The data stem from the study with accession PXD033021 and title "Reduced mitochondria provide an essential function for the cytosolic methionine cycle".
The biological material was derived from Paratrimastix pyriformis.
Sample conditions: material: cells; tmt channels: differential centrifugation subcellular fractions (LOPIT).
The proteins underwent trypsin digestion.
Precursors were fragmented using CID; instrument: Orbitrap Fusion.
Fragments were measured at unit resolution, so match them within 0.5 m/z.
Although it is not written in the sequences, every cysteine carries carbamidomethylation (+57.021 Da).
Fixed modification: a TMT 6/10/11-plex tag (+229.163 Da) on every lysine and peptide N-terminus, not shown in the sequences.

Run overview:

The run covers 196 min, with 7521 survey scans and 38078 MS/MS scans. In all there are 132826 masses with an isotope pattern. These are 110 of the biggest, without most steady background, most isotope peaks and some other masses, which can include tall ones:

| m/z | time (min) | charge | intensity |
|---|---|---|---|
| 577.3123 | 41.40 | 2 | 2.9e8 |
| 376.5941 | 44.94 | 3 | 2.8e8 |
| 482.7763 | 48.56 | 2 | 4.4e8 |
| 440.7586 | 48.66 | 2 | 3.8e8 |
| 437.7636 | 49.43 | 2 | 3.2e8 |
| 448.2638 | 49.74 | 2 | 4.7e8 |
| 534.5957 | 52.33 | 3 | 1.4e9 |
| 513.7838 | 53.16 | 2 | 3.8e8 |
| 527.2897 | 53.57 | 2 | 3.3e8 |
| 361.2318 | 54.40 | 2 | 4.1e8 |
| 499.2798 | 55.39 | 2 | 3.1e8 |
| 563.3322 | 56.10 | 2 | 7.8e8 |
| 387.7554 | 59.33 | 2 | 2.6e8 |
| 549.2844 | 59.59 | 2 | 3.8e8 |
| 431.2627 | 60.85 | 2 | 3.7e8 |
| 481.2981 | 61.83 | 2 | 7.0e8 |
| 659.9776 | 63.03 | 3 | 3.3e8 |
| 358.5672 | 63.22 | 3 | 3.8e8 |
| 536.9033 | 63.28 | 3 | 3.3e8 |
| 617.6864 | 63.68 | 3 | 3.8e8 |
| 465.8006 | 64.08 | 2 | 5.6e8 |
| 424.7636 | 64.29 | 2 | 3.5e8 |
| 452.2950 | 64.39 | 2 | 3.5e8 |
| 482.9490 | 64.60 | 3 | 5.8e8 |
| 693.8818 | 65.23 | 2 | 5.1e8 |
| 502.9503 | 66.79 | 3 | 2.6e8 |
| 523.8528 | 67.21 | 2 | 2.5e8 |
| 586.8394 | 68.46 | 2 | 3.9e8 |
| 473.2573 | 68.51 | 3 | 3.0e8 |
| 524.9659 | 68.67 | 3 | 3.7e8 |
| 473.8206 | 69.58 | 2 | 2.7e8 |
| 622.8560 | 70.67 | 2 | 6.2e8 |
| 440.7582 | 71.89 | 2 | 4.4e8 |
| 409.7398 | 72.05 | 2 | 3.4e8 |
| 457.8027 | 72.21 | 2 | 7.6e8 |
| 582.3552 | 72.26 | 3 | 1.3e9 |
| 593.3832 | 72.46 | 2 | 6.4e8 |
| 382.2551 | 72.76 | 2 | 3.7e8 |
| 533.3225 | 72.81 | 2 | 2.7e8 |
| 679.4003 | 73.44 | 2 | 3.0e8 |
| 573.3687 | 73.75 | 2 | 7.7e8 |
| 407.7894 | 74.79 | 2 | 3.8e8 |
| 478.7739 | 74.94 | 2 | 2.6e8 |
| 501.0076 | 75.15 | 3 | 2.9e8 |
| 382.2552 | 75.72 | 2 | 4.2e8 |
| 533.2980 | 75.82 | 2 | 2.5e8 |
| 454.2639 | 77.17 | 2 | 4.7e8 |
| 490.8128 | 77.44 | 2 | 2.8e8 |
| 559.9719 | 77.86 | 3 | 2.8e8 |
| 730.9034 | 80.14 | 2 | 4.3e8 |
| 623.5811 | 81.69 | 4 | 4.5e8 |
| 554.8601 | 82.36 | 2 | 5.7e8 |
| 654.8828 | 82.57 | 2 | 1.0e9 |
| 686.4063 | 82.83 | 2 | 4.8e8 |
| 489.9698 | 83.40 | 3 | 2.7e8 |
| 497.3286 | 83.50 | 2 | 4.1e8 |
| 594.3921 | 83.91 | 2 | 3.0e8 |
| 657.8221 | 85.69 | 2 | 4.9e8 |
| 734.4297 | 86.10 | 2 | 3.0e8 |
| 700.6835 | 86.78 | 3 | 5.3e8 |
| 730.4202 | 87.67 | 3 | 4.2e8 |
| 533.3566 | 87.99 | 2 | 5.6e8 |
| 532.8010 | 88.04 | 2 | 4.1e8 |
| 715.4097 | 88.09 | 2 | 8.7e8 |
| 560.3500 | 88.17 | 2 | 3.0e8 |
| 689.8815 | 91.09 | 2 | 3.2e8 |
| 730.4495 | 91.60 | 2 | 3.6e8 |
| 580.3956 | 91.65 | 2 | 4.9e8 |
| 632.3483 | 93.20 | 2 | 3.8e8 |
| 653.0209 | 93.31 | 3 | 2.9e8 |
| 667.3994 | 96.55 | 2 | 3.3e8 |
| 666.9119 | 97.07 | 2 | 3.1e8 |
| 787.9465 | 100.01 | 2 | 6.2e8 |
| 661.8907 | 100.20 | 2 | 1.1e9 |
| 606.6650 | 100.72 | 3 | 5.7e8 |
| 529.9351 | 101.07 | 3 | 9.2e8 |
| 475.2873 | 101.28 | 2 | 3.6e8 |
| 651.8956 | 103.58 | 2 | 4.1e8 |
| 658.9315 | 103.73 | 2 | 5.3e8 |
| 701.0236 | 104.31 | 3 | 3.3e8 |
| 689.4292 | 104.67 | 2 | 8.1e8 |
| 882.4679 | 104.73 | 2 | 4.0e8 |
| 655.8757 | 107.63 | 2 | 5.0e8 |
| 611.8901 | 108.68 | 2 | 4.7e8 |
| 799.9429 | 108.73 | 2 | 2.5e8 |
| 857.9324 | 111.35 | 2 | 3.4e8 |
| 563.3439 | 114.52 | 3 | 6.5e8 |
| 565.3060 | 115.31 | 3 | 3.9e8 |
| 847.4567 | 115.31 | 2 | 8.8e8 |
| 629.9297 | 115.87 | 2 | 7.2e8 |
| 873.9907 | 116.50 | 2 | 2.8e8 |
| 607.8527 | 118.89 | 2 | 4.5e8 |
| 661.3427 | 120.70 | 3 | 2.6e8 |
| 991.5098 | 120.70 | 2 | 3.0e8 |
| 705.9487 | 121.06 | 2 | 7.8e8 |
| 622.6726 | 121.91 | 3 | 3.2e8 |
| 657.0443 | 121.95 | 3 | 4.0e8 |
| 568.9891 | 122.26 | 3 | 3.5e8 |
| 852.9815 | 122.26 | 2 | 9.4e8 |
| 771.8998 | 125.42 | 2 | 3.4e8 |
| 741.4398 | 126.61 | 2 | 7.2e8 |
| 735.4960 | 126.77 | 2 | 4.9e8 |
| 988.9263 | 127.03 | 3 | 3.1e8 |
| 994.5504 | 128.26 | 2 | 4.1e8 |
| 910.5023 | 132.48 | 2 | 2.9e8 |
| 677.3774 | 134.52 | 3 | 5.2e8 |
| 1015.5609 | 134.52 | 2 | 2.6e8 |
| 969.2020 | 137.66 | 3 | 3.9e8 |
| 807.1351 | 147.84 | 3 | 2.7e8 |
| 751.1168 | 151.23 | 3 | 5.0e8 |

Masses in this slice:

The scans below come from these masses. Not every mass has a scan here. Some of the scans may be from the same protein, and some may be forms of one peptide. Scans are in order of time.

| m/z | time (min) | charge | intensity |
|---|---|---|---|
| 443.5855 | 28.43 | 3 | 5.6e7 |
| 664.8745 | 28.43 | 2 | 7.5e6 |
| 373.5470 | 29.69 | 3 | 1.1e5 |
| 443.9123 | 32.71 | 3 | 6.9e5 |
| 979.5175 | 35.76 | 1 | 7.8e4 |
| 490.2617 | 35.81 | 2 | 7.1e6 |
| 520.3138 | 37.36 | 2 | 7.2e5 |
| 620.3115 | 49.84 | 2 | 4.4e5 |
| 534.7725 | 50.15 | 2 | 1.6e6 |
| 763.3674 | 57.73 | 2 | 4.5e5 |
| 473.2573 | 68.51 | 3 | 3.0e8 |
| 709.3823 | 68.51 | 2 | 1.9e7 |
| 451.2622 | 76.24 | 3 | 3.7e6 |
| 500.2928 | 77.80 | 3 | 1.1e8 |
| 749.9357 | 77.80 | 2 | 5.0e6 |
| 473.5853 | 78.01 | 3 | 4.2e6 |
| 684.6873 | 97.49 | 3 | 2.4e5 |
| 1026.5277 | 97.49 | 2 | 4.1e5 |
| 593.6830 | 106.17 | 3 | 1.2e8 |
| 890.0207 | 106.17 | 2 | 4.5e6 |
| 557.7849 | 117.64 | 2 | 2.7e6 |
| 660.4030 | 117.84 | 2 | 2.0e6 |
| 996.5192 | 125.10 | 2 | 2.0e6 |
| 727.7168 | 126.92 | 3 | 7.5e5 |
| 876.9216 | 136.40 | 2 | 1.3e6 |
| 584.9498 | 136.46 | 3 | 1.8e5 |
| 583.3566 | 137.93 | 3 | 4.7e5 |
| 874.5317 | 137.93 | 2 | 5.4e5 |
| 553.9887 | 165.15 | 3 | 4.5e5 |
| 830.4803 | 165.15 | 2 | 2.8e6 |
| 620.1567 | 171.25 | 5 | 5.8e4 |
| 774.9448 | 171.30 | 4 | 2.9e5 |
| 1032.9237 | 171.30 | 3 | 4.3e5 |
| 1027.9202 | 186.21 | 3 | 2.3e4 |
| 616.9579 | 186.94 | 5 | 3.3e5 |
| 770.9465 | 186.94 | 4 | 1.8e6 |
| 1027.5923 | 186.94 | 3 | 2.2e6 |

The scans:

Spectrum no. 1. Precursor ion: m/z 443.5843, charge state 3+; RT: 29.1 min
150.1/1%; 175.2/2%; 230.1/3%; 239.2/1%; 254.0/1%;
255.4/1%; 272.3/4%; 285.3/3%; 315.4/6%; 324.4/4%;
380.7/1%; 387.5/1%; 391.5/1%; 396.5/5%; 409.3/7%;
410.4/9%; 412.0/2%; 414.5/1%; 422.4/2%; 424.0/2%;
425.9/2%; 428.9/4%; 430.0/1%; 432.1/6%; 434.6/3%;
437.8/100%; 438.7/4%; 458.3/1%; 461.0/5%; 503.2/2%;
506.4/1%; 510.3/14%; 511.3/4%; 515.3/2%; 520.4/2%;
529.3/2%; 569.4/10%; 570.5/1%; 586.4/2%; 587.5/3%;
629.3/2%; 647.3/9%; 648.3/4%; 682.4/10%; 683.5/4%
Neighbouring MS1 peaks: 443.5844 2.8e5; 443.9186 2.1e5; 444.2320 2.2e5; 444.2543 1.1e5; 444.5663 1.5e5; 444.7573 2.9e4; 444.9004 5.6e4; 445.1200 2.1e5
Peak identities: y(1) +R at 175.2; y(2) +P at 272.3; y(3) +H at 409.3; y(4) +T at 510.3; y(5) +H at 647.3; y(5)++ at 324.4; b(3) +PNQ at 569.4; b(4) +L at 682.4; b(5)++ +H at 410.4; b(6)++ +T at 461.0; b(7)++ +H at 529.3; b(7)-H2O++ at 520.4; precursor-H2O+++ at 437.8; y(4) isotope at 511.3; b(3) isotope at 570.5; y(5) isotope at 648.3; b(4) isotope at 683.5
Match: PNQLHTHPR
Confidence: 0.99
Protein: Importin subunit alpha-2 (PAPYR_2964, A0ABQ8UQL1)

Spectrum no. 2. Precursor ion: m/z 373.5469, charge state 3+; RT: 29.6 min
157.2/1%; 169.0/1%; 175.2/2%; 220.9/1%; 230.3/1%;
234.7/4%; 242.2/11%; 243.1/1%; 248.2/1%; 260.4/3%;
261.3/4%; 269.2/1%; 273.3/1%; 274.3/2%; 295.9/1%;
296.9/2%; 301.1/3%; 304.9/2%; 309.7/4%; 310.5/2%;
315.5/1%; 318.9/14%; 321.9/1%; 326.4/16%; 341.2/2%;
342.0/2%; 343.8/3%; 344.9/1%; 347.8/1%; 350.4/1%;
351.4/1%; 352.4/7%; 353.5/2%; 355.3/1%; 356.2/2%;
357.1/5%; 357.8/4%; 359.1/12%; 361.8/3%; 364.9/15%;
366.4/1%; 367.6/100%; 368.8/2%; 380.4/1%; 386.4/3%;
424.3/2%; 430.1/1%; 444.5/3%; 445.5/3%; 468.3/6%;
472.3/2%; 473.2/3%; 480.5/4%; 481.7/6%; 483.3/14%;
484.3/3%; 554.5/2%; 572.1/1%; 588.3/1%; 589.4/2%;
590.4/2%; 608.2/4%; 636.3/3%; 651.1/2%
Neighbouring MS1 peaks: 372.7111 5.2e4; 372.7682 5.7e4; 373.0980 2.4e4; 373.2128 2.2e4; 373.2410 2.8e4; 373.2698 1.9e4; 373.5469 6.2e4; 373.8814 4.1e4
Peak identities: y(1) +R at 175.2; y(3) +PN at 386.4; y(4) +P at 483.3; y(4)++ at 242.2; y(6)++ +PA at 326.4; b(2) +HT at 468.3; b(4) +PA at 636.3; b(4)++ at 318.9; y(4) isotope at 484.3
Match: HTPAPPNR
Confidence: 0.95
Protein: Transcription initiation factor TFIID subunit 8 (PAPYR_1410, A0ABQ8USW1)

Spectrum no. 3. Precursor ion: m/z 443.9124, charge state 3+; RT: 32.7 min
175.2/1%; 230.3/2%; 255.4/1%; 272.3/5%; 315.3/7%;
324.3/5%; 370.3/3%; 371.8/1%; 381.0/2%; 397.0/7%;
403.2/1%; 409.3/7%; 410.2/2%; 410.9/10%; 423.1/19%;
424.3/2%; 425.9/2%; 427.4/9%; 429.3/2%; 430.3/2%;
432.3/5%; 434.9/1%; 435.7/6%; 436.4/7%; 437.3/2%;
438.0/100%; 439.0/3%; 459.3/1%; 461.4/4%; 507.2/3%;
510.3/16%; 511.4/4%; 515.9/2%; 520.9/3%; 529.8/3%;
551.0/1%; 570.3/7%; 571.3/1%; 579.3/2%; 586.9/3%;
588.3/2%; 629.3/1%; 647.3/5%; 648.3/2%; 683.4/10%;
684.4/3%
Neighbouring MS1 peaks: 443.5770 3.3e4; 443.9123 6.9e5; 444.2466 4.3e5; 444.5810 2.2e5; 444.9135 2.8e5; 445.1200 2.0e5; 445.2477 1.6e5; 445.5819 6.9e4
Relative to scan 1, this peptide measures about 0.98 Da heavier. Shared peaks include scan 1's b(5)++, b(6)++, b(7)++, y(2), y(3), y(4), y(5) and y(5)++.
Peak identities: y(2) +PR at 272.3; y(3) +H at 409.3; y(4) +T at 510.3; y(5) +H at 647.3; y(5)++ at 324.3; b(3) +PNQ[Deamidated] at 570.3; b(4) +L at 683.4; b(5)++ +H at 410.9; b(6)++ +T at 461.4; b(7)++ +H at 529.8; precursor-H2O+++ at 438.0; y(3) isotope at 410.2; y(4) isotope at 511.4; b(3) isotope at 571.3; y(5) isotope at 648.3; b(4) isotope at 684.4
Match: PNQ[Deamidated]LHTHPR
Confidence: 0.70
Competing matches: PN[Deamidated]QLHTHPR 0.25
Protein: Importin subunit alpha-2 (PAPYR_2964, A0ABQ8UQL1)

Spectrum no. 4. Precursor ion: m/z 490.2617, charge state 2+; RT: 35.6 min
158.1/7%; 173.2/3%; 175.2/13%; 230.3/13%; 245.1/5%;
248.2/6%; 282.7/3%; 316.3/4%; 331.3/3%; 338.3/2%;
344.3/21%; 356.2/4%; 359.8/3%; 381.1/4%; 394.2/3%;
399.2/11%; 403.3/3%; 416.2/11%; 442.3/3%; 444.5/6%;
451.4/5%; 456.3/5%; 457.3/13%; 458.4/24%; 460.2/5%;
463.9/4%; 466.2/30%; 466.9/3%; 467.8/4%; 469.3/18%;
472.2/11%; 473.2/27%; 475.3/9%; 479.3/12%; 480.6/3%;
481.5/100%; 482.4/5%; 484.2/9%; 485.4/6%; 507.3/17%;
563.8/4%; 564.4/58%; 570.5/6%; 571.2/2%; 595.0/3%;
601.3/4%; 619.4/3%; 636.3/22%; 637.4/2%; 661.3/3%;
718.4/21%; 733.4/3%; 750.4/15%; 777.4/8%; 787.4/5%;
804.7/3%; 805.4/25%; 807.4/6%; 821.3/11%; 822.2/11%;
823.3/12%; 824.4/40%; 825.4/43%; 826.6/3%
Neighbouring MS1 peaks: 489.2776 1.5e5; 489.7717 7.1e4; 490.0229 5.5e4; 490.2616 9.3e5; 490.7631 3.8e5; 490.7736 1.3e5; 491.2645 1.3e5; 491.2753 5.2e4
Peak identities: y(1) +R at 175.2; y(4) +PGS at 416.2; y(5) +G at 473.2; y(6) +Y at 636.3; b(1) +N at 344.3; b(2) +Y at 507.3; b(3) +G at 564.4; b(4) +P at 661.3; b(5) +G at 718.4; b(6) +S at 805.4; y(1)-NH3 at 158.1; y(2)-NH3 at 245.1; y(4)-NH3 at 399.2; y(5)-NH3 at 456.3; b(6)-H2O at 787.4; a(1) at 316.3; a(2) at 479.3; a(6) at 777.4; precursor-H2O++ at 481.5; y(6) isotope at 637.4
Match: NYGPGSR
Confidence: 0.99
Protein: Importin subunit alpha-2 (PAPYR_2964, A0ABQ8UQL1)

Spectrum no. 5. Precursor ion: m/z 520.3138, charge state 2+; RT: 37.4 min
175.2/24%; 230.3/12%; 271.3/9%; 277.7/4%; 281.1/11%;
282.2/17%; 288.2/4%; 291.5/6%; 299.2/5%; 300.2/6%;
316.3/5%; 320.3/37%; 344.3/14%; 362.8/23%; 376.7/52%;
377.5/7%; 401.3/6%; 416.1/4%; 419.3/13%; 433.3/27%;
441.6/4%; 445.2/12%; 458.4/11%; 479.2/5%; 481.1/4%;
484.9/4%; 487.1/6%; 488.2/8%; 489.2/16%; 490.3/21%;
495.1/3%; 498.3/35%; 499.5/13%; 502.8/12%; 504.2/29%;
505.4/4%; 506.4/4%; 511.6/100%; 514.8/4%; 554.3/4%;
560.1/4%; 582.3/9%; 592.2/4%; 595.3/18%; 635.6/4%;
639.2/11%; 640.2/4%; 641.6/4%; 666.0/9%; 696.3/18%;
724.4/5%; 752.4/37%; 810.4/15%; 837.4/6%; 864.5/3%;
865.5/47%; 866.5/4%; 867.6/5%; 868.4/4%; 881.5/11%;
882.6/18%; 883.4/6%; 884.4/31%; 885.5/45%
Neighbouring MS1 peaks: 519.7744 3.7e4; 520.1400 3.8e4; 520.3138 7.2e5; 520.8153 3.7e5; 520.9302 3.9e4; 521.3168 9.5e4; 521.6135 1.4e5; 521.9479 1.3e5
Peak identities: y(1) +R at 175.2; y(2) +I at 288.2; y(3) +L at 401.3; y(4) +G at 458.4; y(5) +H at 595.3; y(6) +T at 696.3; b(1) +N at 344.3; b(2) +T at 445.2; b(3) +H at 582.3; b(4) +G at 639.2; b(4)++ at 320.3; b(5) +L at 752.4; b(5)++ at 376.7; b(6) +I at 865.5; b(6)++ at 433.3; a(1) at 316.3; a(3) at 554.3; a(5) at 724.4; precursor-H2O++ at 511.6; b(4) isotope at 640.2; b(6) isotope at 866.5
Match: NTHGLIR
Confidence: 0.99
Protein: Importin subunit alpha-2 (PAPYR_2964, A0ABQ8UQL1)

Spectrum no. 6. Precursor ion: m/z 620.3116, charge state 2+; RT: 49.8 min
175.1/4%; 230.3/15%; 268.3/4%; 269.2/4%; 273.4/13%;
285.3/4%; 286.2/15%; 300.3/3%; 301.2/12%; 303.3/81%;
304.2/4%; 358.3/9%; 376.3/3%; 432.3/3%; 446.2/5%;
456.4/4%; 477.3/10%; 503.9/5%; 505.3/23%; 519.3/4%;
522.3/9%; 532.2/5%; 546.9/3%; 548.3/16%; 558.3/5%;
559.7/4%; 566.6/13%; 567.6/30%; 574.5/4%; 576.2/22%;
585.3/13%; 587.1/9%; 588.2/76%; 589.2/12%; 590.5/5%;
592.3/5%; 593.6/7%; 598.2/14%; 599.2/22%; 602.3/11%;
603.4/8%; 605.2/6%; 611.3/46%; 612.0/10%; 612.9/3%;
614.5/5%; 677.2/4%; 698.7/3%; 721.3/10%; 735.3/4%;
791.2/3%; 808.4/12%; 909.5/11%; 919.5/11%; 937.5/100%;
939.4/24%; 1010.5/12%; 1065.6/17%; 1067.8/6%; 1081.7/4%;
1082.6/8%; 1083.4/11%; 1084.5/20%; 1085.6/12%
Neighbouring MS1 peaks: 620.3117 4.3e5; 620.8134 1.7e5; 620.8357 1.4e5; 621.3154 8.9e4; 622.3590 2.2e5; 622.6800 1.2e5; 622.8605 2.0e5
Peak identities: y(1) +R at 175.1; y(2) +Q at 303.3; y(3) +E at 432.3; y(4) +S at 519.3; y(6) +DT at 735.3; y(8) +GF at 939.4; b(1) +A at 301.2; b(2) +G at 358.3; b(3) +F at 505.3; b(5) +DT at 721.3; b(6) +S at 808.4; b(7) +E at 937.5; b(8) +Q at 1065.6; y(2)-NH3 at 286.2; b(7)-H2O at 919.5; a(3) at 477.3; b(4)-H2O or y(5)-H2O at 602.3; precursor-H2O++ at 611.3
Match: AGFDTSEQR
Confidence: 0.95
Protein: Transcription initiation factor TFIID subunit 8 (PAPYR_1410, A0ABQ8USW1)

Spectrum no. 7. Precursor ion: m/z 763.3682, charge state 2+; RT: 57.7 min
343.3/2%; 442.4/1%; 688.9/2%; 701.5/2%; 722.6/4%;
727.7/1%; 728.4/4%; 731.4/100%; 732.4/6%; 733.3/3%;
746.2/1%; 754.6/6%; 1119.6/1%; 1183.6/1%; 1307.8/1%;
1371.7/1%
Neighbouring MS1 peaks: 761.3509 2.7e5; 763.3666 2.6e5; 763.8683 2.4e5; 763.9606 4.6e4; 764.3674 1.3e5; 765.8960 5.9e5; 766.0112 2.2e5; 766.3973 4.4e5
Peak identities: b(1) +L at 343.3; b(2) +V at 442.4; precursor-H2O++ at 754.6
Match: LVNCM[Oxidation]MYHGR
Confidence: 0.30
Competing matches: LVNCMM[Oxidation]YHGR 0.30
Protein: 40S ribosomal protein S5-2 (PAPYR_2054, A0ABQ8UT22), if the peptide is right

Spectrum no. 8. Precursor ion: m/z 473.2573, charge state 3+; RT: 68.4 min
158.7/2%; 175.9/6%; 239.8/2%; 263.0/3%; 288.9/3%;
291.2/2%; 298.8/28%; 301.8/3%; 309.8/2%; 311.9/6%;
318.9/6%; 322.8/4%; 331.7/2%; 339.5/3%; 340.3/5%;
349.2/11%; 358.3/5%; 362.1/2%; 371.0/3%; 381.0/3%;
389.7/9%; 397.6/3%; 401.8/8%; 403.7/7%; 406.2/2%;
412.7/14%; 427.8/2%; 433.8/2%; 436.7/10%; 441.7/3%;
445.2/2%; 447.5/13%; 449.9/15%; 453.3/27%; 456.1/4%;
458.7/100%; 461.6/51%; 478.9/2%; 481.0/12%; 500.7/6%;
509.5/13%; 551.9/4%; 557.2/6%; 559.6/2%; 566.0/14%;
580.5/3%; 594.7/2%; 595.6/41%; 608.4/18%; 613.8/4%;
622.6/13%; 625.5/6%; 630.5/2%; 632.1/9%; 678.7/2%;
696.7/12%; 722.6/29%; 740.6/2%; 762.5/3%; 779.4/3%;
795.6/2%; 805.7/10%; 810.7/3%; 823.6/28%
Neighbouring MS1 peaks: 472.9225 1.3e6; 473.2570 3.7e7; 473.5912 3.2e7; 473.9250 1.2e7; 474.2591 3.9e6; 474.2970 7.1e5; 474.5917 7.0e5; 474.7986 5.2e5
Compared with scan 5, this peptide measures about 378.14 Da heavier. The peaks in common include scan 5's y(4), y(5) and y(6). Shifted by that mass, divided by the ion's charge: scan 5's b(1) to 722.6 (b(4) here), b(2) to 823.6 (b(5) here), b(4)++ to 509.5 (b(7)++ here), b(5)++ to 566.0 (b(8)++ here), b(6)++ to 622.6 (b(9)++ here).
Peak identities: y(4) at 458.7; y(5) +H at 595.6; y(6) +T at 696.7; y(7) +N at 810.7; b(2) +AC at 461.6; b(3) +F at 608.4; b(4) +N at 722.6; b(5) +T at 823.6; b(5)++ at 412.7; b(6)++ +H at 481.0; b(7)++ +G at 509.5; b(8)++ +L at 566.0; b(9)++ +I at 622.6; b(5)-H2O at 805.7; a(3) at 580.5
Match: ACFNTHGLIR
Confidence: 0.99
Protein: Importin subunit alpha-2 (PAPYR_2964, A0ABQ8UQL1)

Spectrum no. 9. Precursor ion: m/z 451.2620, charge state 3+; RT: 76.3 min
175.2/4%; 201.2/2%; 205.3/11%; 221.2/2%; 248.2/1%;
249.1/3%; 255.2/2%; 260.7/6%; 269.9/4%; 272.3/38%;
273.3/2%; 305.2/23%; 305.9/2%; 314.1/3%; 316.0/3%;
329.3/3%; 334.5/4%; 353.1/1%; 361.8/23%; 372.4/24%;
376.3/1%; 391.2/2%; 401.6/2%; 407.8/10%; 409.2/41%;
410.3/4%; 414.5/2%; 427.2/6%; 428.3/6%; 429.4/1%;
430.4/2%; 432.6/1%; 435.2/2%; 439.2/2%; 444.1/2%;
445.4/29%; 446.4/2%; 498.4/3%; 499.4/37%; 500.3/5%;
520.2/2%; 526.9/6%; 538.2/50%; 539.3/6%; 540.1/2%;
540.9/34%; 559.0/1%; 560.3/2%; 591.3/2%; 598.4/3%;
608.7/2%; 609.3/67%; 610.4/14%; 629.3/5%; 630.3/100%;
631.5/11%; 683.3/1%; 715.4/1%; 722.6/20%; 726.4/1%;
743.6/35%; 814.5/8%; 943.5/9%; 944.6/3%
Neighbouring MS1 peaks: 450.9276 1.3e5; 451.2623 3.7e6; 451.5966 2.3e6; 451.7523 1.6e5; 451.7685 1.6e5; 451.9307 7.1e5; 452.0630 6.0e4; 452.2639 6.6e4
Peak identities: y(1) +R at 175.2; y(2) +P at 272.3; y(3) +H at 409.2; y(3)++ at 205.3; y(4) +E at 538.2; y(5) +A at 609.3; y(5)++ at 305.2; y(6) +L at 722.6; y(6)++ at 361.8; y(7)++ +M at 427.2; b(1) +V at 329.3; b(2) +V at 428.3; b(3) +A at 499.4; b(4) +M at 630.3; b(5) +L at 743.6; b(5)++ at 372.4; b(6) +A at 814.5; b(6)++ at 407.8; b(7) +E at 943.5; b(8)++ +H at 540.9; y(3)-H2O at 391.2; y(4)-H2O at 520.2; precursor-H2O+++ at 445.4; b(2) isotope at 429.4; b(3) isotope at 500.3; y(4) isotope at 539.3; y(5) isotope at 610.4; b(4) isotope at 631.5; b(7) isotope at 944.6
Match: VVAMLAEHPR
Confidence: 0.99
Protein: tryptophan--tRNA ligase (PAPYR_5765, A0ABQ8UH60)

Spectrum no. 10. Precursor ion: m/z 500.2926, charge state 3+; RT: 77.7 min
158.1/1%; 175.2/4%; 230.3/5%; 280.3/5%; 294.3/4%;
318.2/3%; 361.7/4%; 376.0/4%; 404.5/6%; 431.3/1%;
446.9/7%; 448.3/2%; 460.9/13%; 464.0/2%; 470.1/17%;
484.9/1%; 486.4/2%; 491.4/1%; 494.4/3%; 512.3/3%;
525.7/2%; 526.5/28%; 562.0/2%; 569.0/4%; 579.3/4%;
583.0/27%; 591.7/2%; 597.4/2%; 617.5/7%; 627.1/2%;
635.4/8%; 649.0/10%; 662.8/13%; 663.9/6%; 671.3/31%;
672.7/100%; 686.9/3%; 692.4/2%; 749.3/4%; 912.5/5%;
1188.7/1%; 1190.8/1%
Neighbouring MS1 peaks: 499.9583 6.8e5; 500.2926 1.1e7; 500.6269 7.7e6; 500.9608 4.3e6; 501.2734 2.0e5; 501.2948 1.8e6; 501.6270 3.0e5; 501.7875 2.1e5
Peak identities: y(1) +R at 175.2; y(3) +LC at 448.3; y(4) +M at 579.3; y(5) +L at 692.4; y(6) +G at 749.3; y(7) +Y at 912.5; b(1)++ +K at 294.3; b(3)++ +YG at 404.5; b(4)++ +L at 460.9; b(5)++ +M at 526.5; b(6)++ +L at 583.0; b(7)++ +C at 662.8; y(2)-NH3 at 318.2; precursor-H2O+++ at 494.4
Match: KYGLMLCR
Confidence: 0.99
Protein: Importin subunit alpha-2 (PAPYR_2964, A0ABQ8UQL1)

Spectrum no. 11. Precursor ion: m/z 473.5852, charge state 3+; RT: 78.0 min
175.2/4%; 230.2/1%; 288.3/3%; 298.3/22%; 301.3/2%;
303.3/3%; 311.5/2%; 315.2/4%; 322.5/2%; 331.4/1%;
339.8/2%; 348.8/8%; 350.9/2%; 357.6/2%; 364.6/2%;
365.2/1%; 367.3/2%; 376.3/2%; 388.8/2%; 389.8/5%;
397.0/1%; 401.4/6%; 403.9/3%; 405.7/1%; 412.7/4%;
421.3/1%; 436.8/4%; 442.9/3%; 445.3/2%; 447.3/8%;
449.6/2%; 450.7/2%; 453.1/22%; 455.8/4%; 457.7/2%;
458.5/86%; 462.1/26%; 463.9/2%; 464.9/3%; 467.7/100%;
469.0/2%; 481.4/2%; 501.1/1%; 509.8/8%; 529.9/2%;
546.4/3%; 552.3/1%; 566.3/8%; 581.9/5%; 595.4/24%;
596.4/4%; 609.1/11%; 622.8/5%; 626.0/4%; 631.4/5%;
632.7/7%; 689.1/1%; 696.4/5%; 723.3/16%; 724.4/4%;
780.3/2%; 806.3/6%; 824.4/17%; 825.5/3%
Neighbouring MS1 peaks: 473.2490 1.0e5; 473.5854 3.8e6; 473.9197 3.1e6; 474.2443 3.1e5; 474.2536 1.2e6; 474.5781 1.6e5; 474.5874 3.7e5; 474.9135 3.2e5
Relative to scan 8, the neutral mass is about 0.98 Da heavier. Recurring here: that scan's b(5)++, b(6)++, b(7)++, b(8)++, b(9)++, y(4), y(5) and y(6).
Peak identities: y(1) +R at 175.2; y(2) +I at 288.3; y(3) +L at 401.4; y(4) +G at 458.5; y(5) +H at 595.4; y(5)++ at 298.3; y(6) +T at 696.4; y(6)++ at 348.8; b(4) at 723.3; b(5) +T at 824.4; b(5)++ at 412.7; b(6)++ +H at 481.4; b(7)++ +G at 509.8; b(8)++ +L at 566.3; b(9)++ +I at 622.8; precursor-H2O+++ at 467.7; y(5) isotope at 596.4; b(4) isotope at 724.4; b(5) isotope at 825.5
Match: ACFN[Deamidated]THGLIR
Confidence: 0.50
Protein: Importin subunit alpha-2 (PAPYR_2964, A0ABQ8UQL1), if the peptide is right

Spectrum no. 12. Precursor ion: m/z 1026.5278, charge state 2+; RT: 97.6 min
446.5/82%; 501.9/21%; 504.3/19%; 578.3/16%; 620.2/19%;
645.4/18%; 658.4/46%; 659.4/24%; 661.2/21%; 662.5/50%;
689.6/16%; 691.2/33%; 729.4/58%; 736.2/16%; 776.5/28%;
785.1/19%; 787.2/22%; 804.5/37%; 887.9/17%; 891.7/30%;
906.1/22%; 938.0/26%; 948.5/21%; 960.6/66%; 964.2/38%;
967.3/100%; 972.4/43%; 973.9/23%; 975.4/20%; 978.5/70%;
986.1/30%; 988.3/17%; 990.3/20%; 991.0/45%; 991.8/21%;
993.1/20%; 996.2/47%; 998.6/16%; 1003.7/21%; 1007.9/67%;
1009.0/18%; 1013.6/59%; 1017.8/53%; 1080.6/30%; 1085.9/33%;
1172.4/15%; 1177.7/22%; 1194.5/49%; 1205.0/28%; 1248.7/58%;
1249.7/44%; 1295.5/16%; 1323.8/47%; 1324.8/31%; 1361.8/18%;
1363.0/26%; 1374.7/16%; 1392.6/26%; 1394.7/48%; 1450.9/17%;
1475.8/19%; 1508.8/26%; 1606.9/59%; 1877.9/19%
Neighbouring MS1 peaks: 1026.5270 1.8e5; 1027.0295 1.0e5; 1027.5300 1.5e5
Peak identities: y(6) at 658.4; y(7) +A at 729.4; y(9) +NE at 972.4; y(10) +L at 1085.9; y(11) +Y at 1248.7; y(12) +I at 1361.8; y(15) +SSA at 1606.9; b(4) at 620.2; b(5) +A at 691.2; b(6) +I at 804.5; b(7) +Y at 967.3; b(8) +L at 1080.6; b(9) +N at 1194.5; b(10) +E at 1323.8; b(11) +A at 1394.7; b(16) at 1877.9; b(9)-NH3 at 1177.7; a(6) at 776.5; y(4) or b(2) at 446.5; precursor-H2O++ at 1017.8; y(6) isotope at 659.4; y(11) isotope at 1249.7; b(10) isotope at 1324.8
Match: SESSAIYLNEAPDSIAR
Confidence: 0.99
Protein: tryptophan--tRNA ligase (PAPYR_5765, A0ABQ8UH60)

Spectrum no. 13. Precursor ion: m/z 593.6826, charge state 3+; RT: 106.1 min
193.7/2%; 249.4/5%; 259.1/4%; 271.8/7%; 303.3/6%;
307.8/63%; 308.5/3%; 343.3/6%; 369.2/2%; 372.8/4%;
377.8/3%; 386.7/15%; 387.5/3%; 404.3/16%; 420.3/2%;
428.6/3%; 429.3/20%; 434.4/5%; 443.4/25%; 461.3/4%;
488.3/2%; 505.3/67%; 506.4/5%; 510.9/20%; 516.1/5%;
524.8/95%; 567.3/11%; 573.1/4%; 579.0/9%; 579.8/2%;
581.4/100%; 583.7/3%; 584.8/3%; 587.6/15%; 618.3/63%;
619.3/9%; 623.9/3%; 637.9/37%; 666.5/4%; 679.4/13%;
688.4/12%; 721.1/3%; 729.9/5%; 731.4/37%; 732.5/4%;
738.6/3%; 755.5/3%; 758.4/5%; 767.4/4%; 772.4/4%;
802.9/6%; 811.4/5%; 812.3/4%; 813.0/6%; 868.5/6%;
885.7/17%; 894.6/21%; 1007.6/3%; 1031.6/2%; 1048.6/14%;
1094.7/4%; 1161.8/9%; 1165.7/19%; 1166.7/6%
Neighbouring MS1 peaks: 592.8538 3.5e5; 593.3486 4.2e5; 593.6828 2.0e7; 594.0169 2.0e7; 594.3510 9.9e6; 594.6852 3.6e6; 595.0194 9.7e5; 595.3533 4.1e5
Peak identities: y(3) +GAR at 303.3; y(4) +T at 404.3; y(5) +T at 505.3; y(6) +I at 618.3; y(7) +L at 731.4; y(8) +Y at 894.6; y(9) +L at 1007.6; y(10) +S at 1094.7; y(11) +A at 1165.7; b(3)++ +RID at 307.8; b(4)++ +A at 343.3; b(5) +S at 772.4; b(5)++ at 386.7; b(6) +L at 885.7; b(6)++ at 443.4; b(7) +Y at 1048.6; b(7)++ at 524.8; b(8) +L at 1161.8; b(8)++ at 581.4; b(9)++ +I at 637.9; b(12)++ +TTG at 767.4; b(13)++ +A at 802.9; y(5)-NH3 at 488.3; b(5)-NH3 at 755.5; b(6)-NH3 at 868.5; b(7)-NH3 at 1031.6; b(10)-H2O++ at 679.4; b(10)++ or y(13)-H2O++ at 688.4; y(5) isotope at 506.4; y(6) isotope at 619.3; y(7) isotope at 732.5; y(11) isotope at 1166.7
Match: RIDASLYLITTGAR
Confidence: 0.99
Protein: 40S ribosomal protein S5-2 (PAPYR_2054, A0ABQ8UT22)

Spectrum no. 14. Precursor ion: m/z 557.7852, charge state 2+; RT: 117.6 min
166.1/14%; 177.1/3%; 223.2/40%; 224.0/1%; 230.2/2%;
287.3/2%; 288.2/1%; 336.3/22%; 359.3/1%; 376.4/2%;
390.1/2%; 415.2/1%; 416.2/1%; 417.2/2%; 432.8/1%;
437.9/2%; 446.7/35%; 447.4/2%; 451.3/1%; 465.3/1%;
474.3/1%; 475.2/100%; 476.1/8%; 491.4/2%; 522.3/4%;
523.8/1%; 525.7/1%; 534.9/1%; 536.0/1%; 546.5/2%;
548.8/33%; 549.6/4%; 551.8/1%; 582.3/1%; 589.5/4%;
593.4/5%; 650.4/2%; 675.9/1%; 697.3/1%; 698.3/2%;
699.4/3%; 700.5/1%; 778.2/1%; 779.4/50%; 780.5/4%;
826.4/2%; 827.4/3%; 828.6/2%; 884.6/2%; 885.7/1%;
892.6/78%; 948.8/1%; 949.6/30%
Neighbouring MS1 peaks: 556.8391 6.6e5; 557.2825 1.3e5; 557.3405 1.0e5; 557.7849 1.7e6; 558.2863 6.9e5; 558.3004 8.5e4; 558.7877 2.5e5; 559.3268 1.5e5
Peak identities: y(1) +F at 166.1; y(2) +G at 223.2; y(3) +I at 336.3; b(5) at 779.4; b(6) +I at 892.6; b(7) +G at 949.6; y(4)-H2O at 447.4; precursor-H2O++ at 548.8; b(5) isotope at 780.5
Match: EYAGEIGF
Confidence: 0.99
Protein: Importin subunit alpha-2 (PAPYR_2964, A0ABQ8UQL1)

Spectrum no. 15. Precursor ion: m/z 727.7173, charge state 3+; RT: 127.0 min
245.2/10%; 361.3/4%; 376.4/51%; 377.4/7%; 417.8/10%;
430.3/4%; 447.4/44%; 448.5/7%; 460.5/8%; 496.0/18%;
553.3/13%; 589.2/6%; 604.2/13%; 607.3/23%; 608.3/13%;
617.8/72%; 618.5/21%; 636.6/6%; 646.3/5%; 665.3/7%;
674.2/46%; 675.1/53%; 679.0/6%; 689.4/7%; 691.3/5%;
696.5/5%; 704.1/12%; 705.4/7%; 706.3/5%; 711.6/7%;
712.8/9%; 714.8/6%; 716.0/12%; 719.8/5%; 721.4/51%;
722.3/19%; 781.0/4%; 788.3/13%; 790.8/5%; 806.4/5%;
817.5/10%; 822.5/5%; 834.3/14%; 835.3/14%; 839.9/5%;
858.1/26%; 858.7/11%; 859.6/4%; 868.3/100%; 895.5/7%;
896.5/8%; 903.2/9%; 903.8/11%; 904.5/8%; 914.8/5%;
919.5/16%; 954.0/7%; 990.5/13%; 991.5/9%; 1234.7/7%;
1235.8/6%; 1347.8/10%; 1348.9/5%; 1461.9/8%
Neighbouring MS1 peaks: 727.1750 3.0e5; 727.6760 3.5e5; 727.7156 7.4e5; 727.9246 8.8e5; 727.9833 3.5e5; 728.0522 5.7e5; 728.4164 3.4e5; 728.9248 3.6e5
Peak identities: y(1) +K at 376.4; y(2) +A at 447.4; y(3) +C at 607.3; y(4) +N at 721.4; y(4)++ at 361.3; y(5) +I at 834.3; y(5)++ at 417.8; b(4) at 646.3; b(5) +C at 806.4; b(6) +L at 919.5; b(6)++ at 460.5; b(7) +A at 990.5; b(7)++ at 496.0; b(8)++ +D at 553.3; b(9) +E at 1234.7; b(9)++ at 617.8; b(10) +L at 1347.8; b(10)++ at 674.2; b(13)++ +INC at 868.3; b(14)++ +A at 903.8; y(5)-NH3 at 817.5; b(5)-H2O or b(12)++ at 788.3; y(1) isotope at 377.4; y(2) isotope at 448.5; y(4) isotope at 722.3; b(7) isotope at 991.5; b(9) isotope at 1235.8; b(10) isotope at 1348.9
Match: TVSECLADELINCAK
Confidence: 0.99
Protein: 40S ribosomal protein S5-2 (PAPYR_2054, A0ABQ8UT22)

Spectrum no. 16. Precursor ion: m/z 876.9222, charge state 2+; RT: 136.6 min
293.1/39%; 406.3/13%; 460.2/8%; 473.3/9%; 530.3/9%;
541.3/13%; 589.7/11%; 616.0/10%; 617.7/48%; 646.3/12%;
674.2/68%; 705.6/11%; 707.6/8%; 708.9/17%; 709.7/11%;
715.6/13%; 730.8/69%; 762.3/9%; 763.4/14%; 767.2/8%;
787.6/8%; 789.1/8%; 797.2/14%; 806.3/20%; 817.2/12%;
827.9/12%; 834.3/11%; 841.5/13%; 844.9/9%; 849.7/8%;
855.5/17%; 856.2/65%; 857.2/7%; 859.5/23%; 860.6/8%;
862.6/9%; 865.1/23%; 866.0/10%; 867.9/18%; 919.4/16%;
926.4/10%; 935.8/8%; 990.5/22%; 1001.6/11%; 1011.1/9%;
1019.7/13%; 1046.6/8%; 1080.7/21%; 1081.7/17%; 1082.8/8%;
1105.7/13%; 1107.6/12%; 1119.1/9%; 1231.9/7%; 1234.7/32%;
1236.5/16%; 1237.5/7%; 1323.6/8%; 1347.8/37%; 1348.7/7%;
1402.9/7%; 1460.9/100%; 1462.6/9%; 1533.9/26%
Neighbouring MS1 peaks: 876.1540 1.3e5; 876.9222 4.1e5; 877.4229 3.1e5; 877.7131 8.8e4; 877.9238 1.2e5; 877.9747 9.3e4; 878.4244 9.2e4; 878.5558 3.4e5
Compared with scan 15, this peptide measures about 428.30 Da lighter. The peaks in common include scan 15's b(4), b(5), b(6), b(7), b(9) and b(10). Moved by the same mass: scan 15's y(4) to 293.1 (y(2) here), y(5) to 406.3 (y(3) here).
Peak identities: y(2) +NC at 293.1; y(3) +I at 406.3; y(6) +DEL at 763.4; y(7) +A at 834.3; y(9) +CL at 1107.6; y(10) +E at 1236.5; y(11) +S at 1323.6; b(4) at 646.3; b(5) +C at 806.3; b(6) +L at 919.4; b(7) +A at 990.5; b(8) +D at 1105.7; b(9) +E at 1234.7; b(10) +L at 1347.8; b(11) +I at 1460.9; precursor-H2O++ at 867.9; y(10) isotope at 1237.5; b(10) isotope at 1348.7
Match: TVSECLADELINC
Confidence: 0.99
Protein: 40S ribosomal protein S5-2 (PAPYR_2054, A0ABQ8UT22)

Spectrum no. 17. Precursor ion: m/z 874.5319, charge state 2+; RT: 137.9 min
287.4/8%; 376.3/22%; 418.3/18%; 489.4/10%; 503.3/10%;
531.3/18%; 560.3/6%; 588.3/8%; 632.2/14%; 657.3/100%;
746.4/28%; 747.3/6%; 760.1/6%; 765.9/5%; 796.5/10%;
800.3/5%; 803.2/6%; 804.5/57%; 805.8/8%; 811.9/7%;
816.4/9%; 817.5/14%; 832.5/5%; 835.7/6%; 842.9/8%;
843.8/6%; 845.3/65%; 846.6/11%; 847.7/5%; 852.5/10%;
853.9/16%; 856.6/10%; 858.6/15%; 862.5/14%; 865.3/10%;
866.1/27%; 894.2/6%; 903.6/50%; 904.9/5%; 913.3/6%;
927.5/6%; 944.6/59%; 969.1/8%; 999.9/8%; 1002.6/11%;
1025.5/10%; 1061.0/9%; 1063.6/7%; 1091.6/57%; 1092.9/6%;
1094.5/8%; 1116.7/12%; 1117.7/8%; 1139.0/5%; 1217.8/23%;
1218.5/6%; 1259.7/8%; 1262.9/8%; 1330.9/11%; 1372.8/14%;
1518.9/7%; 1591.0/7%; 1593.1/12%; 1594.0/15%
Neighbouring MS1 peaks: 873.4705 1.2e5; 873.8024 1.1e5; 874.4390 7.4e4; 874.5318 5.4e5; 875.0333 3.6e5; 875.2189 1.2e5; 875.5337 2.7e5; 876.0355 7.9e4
Peak identities: y(1) +K at 376.3; y(2) +L at 489.4; y(3) +A at 560.3; y(4) +P at 657.3; y(5) +F at 804.5; y(6) +V at 903.6; y(7) +V at 1002.6; y(8) +N at 1116.7; y(9) +T at 1217.8; y(10) +I at 1330.9; b(1) +G at 287.4; b(2) +M at 418.3; b(3) +I at 531.3; b(4) +T at 632.2; b(5) +N at 746.4; b(6) +V at 845.3; b(7) +V at 944.6; b(8) +F at 1091.6; b(10) +PA at 1259.7; b(11) +L at 1372.8; b(7)-NH3 at 927.5; a(3) at 503.3; a(8) at 1063.6; precursor-H2O++ at 865.3; b(5) isotope at 747.3; y(8) isotope at 1117.7
Match: GMITNVVFPALK
Confidence: 0.99
Protein: tryptophan--tRNA ligase (PAPYR_5765, A0ABQ8UH60)

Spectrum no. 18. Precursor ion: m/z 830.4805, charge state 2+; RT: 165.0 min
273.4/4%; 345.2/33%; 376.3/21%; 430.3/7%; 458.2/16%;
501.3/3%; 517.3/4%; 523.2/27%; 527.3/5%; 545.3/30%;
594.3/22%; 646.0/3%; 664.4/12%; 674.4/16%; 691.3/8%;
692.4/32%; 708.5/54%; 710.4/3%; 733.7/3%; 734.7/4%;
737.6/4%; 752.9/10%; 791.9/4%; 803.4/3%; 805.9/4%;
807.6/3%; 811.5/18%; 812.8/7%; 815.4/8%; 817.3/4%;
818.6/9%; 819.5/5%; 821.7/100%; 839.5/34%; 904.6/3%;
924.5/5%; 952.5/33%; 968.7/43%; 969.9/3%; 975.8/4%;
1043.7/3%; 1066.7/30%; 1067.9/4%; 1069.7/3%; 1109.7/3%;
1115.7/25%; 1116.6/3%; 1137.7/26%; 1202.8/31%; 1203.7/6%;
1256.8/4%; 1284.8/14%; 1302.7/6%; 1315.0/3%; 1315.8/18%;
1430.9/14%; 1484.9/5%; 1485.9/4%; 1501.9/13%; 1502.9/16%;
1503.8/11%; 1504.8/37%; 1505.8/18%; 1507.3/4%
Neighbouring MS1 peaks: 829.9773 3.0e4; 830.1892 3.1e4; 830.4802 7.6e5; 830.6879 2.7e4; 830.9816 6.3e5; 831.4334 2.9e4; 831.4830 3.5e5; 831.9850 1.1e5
Peak identities: y(1) +K at 376.3; y(2) +F at 523.2; y(3) +A at 594.3; y(4) +N at 708.5; y(6) +FL at 968.7; y(7) +F at 1115.7; y(8) +S at 1202.8; y(9) +L at 1315.8; b(1) +D at 345.2; b(2) +L at 458.2; b(3) +S at 545.3; b(4) +F at 692.4; b(5) +F at 839.5; b(6) +L at 952.5; b(7) +N at 1066.7; b(8) +A at 1137.7; b(9) +F at 1284.8; y(4)-NH3 at 691.3; y(5)-H2O at 803.4; b(3)-H2O at 527.3; b(4)-H2O at 674.4; a(2) at 430.3; a(3) at 517.3; a(4) at 664.4; a(5) at 811.5; a(6) at 924.5; a(8) at 1109.7; a(9) at 1256.8; y(7) isotope at 1116.6; y(8) isotope at 1203.7
Match: DLSFFLNAFK
Confidence: 0.99
Protein: tryptophan--tRNA ligase (PAPYR_5765, A0ABQ8UH60)

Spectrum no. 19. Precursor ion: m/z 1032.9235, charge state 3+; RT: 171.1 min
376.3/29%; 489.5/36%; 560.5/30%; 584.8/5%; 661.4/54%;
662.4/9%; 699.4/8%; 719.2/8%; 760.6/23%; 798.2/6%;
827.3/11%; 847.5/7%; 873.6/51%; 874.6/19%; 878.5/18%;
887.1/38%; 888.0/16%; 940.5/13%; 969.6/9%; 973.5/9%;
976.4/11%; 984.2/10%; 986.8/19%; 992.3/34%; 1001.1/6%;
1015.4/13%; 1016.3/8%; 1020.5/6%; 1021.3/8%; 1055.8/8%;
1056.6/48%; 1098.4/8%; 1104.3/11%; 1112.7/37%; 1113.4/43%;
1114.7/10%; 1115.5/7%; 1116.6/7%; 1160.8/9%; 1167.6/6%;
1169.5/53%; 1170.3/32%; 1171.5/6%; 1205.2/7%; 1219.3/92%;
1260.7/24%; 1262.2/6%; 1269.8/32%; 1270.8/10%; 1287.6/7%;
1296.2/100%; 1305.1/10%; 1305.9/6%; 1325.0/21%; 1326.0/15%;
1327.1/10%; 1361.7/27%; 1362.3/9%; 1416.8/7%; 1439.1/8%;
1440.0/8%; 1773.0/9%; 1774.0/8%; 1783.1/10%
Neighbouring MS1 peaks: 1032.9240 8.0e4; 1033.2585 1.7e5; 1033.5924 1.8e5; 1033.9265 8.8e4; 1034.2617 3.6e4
Peak identities: y(1) +K at 376.3; y(2) +I at 489.5; y(3) +A at 560.5; y(4) +T at 661.4; y(5) +V at 760.6; y(6) +L at 873.6; y(7) +I at 986.8; y(8) +Q at 1114.7; y(10) +PI at 1325.0; y(11) +N at 1439.1; y(14) +TDQ at 1783.1; b(6) at 940.5; b(13) at 1773.0; b(13)++ at 887.1; b(15)++ +PI at 992.3; b(17)++ +QI at 1112.7; b(18)++ +L at 1169.5; b(21)++ +VTA at 1305.1; b(22)++ +I at 1361.7; y(4) isotope at 662.4; y(6) isotope at 874.6; y(10) isotope at 1326.0; y(11) isotope at 1440.0; b(13) isotope at 1774.0
Match: HAFEIINLM[Oxidation]TDQNPIQILVTAIK
Confidence: 0.99
Protein: 40S ribosomal protein S5-2 (PAPYR_2054, A0ABQ8UT22)

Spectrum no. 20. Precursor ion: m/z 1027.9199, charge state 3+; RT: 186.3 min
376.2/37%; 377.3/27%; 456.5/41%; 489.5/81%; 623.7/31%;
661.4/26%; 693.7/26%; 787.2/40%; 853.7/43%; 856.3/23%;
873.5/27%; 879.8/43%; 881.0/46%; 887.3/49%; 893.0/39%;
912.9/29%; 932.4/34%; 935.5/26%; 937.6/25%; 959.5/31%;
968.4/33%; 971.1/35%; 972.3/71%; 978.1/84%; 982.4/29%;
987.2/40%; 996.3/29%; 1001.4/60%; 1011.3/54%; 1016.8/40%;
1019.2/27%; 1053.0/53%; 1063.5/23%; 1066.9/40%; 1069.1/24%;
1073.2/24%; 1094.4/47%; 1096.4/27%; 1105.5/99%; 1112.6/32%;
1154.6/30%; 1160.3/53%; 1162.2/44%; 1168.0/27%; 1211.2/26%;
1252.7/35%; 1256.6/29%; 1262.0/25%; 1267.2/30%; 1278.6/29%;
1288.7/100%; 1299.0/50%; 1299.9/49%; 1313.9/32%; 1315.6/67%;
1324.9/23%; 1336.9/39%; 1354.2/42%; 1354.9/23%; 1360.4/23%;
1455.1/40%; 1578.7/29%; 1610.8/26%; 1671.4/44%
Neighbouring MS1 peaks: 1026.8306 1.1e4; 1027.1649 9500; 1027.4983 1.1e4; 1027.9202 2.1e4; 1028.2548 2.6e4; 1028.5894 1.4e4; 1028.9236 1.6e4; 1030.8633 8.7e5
Peak identities: y(1) +K at 376.2; y(2) +I at 489.5; y(4) +TA at 661.4; y(6) +LV at 873.5; y(10) at 1324.9; y(14)++ at 893.0; b(13)++ at 879.8; b(17)++ at 1105.5; b(19)++ +LV at 1211.2; b(20)++ +T at 1262.0; b(22)++ +AI at 1354.2; b(17)-H2O++ at 1096.4
Match: HAFEIINLMTDQN[Deamidated]PIQILVTAIK
Confidence: 0.25
Competing matches: HAFEIIN[Deamidated]LMTDQNPIQILVTAIK 0.20; HAFEIINLMTDQ[Deamidated]NPIQILVTAIK 0.15
Protein: 40S ribosomal protein S5-2 (PAPYR_2054, A0ABQ8UT22), if the peptide is right

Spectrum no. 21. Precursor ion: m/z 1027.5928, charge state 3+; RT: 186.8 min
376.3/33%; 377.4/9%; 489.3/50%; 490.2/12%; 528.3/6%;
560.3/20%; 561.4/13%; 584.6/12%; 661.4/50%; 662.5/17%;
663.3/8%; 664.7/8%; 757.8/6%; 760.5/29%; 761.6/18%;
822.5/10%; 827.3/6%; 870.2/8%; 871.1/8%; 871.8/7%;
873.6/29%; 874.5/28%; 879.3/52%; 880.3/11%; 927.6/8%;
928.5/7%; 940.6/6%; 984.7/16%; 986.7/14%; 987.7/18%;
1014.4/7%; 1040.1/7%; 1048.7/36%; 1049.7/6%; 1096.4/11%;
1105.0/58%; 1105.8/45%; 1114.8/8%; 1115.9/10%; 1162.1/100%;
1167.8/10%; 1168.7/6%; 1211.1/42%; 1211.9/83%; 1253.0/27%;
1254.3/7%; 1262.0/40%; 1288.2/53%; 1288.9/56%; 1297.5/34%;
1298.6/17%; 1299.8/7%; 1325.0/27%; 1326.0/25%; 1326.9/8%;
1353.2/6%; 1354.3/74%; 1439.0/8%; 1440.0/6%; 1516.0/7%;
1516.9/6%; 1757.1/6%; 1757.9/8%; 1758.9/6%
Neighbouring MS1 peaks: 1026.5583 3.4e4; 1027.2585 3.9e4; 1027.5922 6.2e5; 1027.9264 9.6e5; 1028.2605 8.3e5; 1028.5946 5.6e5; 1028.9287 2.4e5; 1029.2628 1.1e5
Relative to scan 19, this peptide measures about 15.99 Da lighter. Recurring here: that scan's y(3), y(4), y(5), y(6), y(7), y(8), y(10) and y(11). Shifted by that mass, divided by the ion's charge: scan 19's b(13) to 1757.1, b(13)++ to 879.3, b(17)++ to 1105.0, b(22)++ to 1353.2.
Peak identities: y(1) +K at 376.3; y(2) +I at 489.3; y(3) +A at 560.3; y(4) +T at 661.4; y(5) +V at 760.5; y(6) +L at 873.6; y(7) +I at 986.7; y(8) +Q at 1114.8; y(10) +PI at 1325.0; y(11) +N at 1439.0; b(6) at 940.6; b(8) +NL at 1167.8; b(8)++ at 584.6; b(11)++ +MTD at 757.8; b(13) +QN at 1757.1; b(13)++ at 879.3; b(14)++ +P at 927.6; b(17)++ +IQI at 1105.0; b(19)++ +LV at 1211.1; b(22)++ +TAI at 1353.2; b(13)-H2O++ at 870.2; b(21)-H2O++ or b(21)-NH3++ at 1288.2; y(1) isotope at 377.4; y(2) isotope at 490.2; y(4) isotope at 662.5; y(5) isotope at 761.6; b(8) isotope at 1168.7; y(10) isotope at 1326.0; y(11) isotope at 1440.0; b(13) isotope at 1757.9
Match: HAFEIINLMTDQNPIQILVTAIK
Confidence: 0.99
Protein: 40S ribosomal protein S5-2 (PAPYR_2054, A0ABQ8UT22)

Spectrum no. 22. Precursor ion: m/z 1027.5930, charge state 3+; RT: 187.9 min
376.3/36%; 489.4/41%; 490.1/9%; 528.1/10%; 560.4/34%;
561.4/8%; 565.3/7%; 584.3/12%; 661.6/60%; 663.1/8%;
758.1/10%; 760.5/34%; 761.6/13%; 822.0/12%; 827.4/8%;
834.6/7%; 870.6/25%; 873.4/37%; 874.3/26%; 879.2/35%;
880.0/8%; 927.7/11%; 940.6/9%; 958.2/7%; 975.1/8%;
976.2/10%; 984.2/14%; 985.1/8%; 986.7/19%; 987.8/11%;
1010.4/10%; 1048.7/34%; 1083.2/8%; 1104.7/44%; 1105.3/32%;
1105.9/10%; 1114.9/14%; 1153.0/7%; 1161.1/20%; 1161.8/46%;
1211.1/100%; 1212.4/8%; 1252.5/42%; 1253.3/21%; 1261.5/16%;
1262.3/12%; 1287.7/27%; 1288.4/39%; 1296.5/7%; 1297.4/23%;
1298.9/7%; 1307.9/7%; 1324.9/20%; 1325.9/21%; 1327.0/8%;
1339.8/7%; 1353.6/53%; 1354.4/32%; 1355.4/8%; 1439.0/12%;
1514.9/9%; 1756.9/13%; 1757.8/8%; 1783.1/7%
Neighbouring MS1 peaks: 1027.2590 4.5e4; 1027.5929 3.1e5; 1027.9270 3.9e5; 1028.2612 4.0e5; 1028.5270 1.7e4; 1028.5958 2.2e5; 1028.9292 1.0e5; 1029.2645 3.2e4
The same precursor as scan 21. Shared peaks include that scan's y(3), y(4), y(5), y(6), y(7), y(8), y(10) and y(11).
Peak identities: y(1) +K at 376.3; y(2) +I at 489.4; y(3) +A at 560.4; y(4) +T at 661.6; y(5) +V at 760.5; y(6) +L at 873.4; y(7) +I at 986.7; y(8) +Q at 1114.9; y(10) +PI at 1324.9; y(10)++ at 663.1; y(11) +N at 1439.0; y(14) +TDQ at 1783.1; b(5) at 827.4; b(6) +I at 940.6; b(7)++ +N at 528.1; b(8)++ +L at 584.3; b(9) +M at 1298.9; b(11) +TD at 1514.9; b(11)++ at 758.1; b(12)++ +Q at 822.0; b(13) +N at 1756.9; b(13)++ at 879.2; b(14)++ +P at 927.7; b(15)++ +I at 984.2; b(17)++ +QI at 1104.7; b(18)++ +L at 1161.1; b(19)++ +V at 1211.1; b(20)++ +T at 1261.5; b(21)++ +A at 1296.5; b(22)++ +I at 1353.6; y(10)-NH3 at 1307.9; b(15)-H2O++ at 975.1; b(21)-H2O++ at 1287.7; y(3) isotope at 561.4; y(5) isotope at 761.6; y(6) isotope at 874.3; y(7) isotope at 987.8; y(10) isotope at 1325.9; b(13) isotope at 1757.8
Match: HAFEIINLMTDQNPIQILVTAIK
Confidence: 0.99
Protein: 40S ribosomal protein S5-2 (PAPYR_2054, A0ABQ8UT22)

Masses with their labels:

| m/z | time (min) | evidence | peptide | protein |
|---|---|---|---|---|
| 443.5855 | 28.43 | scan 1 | PNQLHTHPR | Importin subunit alpha-2 (A0ABQ8UQL1) |
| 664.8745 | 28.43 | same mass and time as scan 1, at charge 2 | PNQLHTHPR | Importin subunit alpha-2 (A0ABQ8UQL1) |
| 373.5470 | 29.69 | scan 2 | HTPAPPNR | Transcription initiation factor TFIID subunit 8 (A0ABQ8USW1) |
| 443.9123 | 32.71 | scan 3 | PNQ[Deamidated]LHTHPR (site uncertain) | Importin subunit alpha-2 (A0ABQ8UQL1) |
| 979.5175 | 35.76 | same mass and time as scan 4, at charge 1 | NYGPGSR | Importin subunit alpha-2 (A0ABQ8UQL1) |
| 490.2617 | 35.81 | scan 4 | NYGPGSR | Importin subunit alpha-2 (A0ABQ8UQL1) |
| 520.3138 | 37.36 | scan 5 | NTHGLIR | Importin subunit alpha-2 (A0ABQ8UQL1) |
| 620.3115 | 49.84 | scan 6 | AGFDTSEQR | Transcription initiation factor TFIID subunit 8 (A0ABQ8USW1) |
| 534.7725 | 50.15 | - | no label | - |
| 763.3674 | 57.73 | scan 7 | LVNCM[Oxidation]MYHGR (only a guess) | 40S ribosomal protein S5-2 (A0ABQ8UT22), if the peptide is right |
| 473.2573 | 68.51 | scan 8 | ACFNTHGLIR | Importin subunit alpha-2 (A0ABQ8UQL1) |
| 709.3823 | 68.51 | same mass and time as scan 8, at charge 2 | ACFNTHGLIR | Importin subunit alpha-2 (A0ABQ8UQL1) |
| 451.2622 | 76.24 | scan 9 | VVAMLAEHPR | tryptophan--tRNA ligase (A0ABQ8UH60) |
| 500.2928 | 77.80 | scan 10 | KYGLMLCR | Importin subunit alpha-2 (A0ABQ8UQL1) |
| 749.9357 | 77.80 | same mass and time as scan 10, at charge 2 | KYGLMLCR | Importin subunit alpha-2 (A0ABQ8UQL1) |
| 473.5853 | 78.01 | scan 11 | ACFN[Deamidated]THGLIR (uncertain) | Importin subunit alpha-2 (A0ABQ8UQL1), if the peptide is right |
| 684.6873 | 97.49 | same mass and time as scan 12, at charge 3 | SESSAIYLNEAPDSIAR | tryptophan--tRNA ligase (A0ABQ8UH60) |
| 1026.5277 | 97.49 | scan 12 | SESSAIYLNEAPDSIAR | tryptophan--tRNA ligase (A0ABQ8UH60) |
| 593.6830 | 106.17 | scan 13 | RIDASLYLITTGAR | 40S ribosomal protein S5-2 (A0ABQ8UT22) |
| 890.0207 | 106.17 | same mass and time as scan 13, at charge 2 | RIDASLYLITTGAR | 40S ribosomal protein S5-2 (A0ABQ8UT22) |
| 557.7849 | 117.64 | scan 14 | EYAGEIGF | Importin subunit alpha-2 (A0ABQ8UQL1) |
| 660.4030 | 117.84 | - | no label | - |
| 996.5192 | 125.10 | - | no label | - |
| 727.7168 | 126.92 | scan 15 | TVSECLADELINCAK | 40S ribosomal protein S5-2 (A0ABQ8UT22) |
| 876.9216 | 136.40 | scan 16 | TVSECLADELINC | 40S ribosomal protein S5-2 (A0ABQ8UT22) |
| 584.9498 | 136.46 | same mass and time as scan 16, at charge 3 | TVSECLADELINC | 40S ribosomal protein S5-2 (A0ABQ8UT22) |
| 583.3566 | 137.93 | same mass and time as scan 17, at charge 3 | GMITNVVFPALK | tryptophan--tRNA ligase (A0ABQ8UH60) |
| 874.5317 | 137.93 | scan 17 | GMITNVVFPALK | tryptophan--tRNA ligase (A0ABQ8UH60) |
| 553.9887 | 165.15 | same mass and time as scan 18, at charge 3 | DLSFFLNAFK | tryptophan--tRNA ligase (A0ABQ8UH60) |
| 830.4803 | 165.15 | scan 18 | DLSFFLNAFK | tryptophan--tRNA ligase (A0ABQ8UH60) |
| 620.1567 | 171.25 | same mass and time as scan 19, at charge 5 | HAFEIINLM[Oxidation]TDQNPIQILVTAIK | 40S ribosomal protein S5-2 (A0ABQ8UT22) |
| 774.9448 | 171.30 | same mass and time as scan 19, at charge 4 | HAFEIINLM[Oxidation]TDQNPIQILVTAIK | 40S ribosomal protein S5-2 (A0ABQ8UT22) |
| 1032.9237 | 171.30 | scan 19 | HAFEIINLM[Oxidation]TDQNPIQILVTAIK | 40S ribosomal protein S5-2 (A0ABQ8UT22) |
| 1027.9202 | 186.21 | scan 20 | HAFEIINLMTDQN[Deamidated]PIQILVTAIK (only a guess) | 40S ribosomal protein S5-2 (A0ABQ8UT22), if the peptide is right |
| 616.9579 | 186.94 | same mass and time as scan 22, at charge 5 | HAFEIINLMTDQNPIQILVTAIK | 40S ribosomal protein S5-2 (A0ABQ8UT22) |
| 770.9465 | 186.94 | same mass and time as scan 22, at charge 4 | HAFEIINLMTDQNPIQILVTAIK | 40S ribosomal protein S5-2 (A0ABQ8UT22) |
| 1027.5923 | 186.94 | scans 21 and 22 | HAFEIINLMTDQNPIQILVTAIK | 40S ribosomal protein S5-2 (A0ABQ8UT22) |

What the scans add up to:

- Scans 1, 3, 4, 5, 8, 10 and 14: 6 peptides of Importin subunit alpha-2 (PAPYR_2964, A0ABQ8UQL1). These scans cover residues 2-17, 21-38 and 43-50 of its 534 residues. Scan 11 may belong here too.
- Scans 2 and 6: 2 peptides of Transcription initiation factor TFIID subunit 8 (PAPYR_1410, A0ABQ8USW1). These scans cover residues 21-29 and 143-150 of its 325 residues.
- Scans 9, 12, 17 and 18: 4 peptides of tryptophan--tRNA ligase (PAPYR_5765, A0ABQ8UH60). These scans cover residues 62-71, 313-329, 658-669 and 681-690 of its 2800 residues.
- Scans 13, 15, 16, 19, 21 and 22: 4 peptides of 40S ribosomal protein S5-2 (PAPYR_2054, A0ABQ8UT22). These scans cover residues 84-106, 135-148 and 157-171 of its 193 residues. Scans 7 and 20 may belong here too.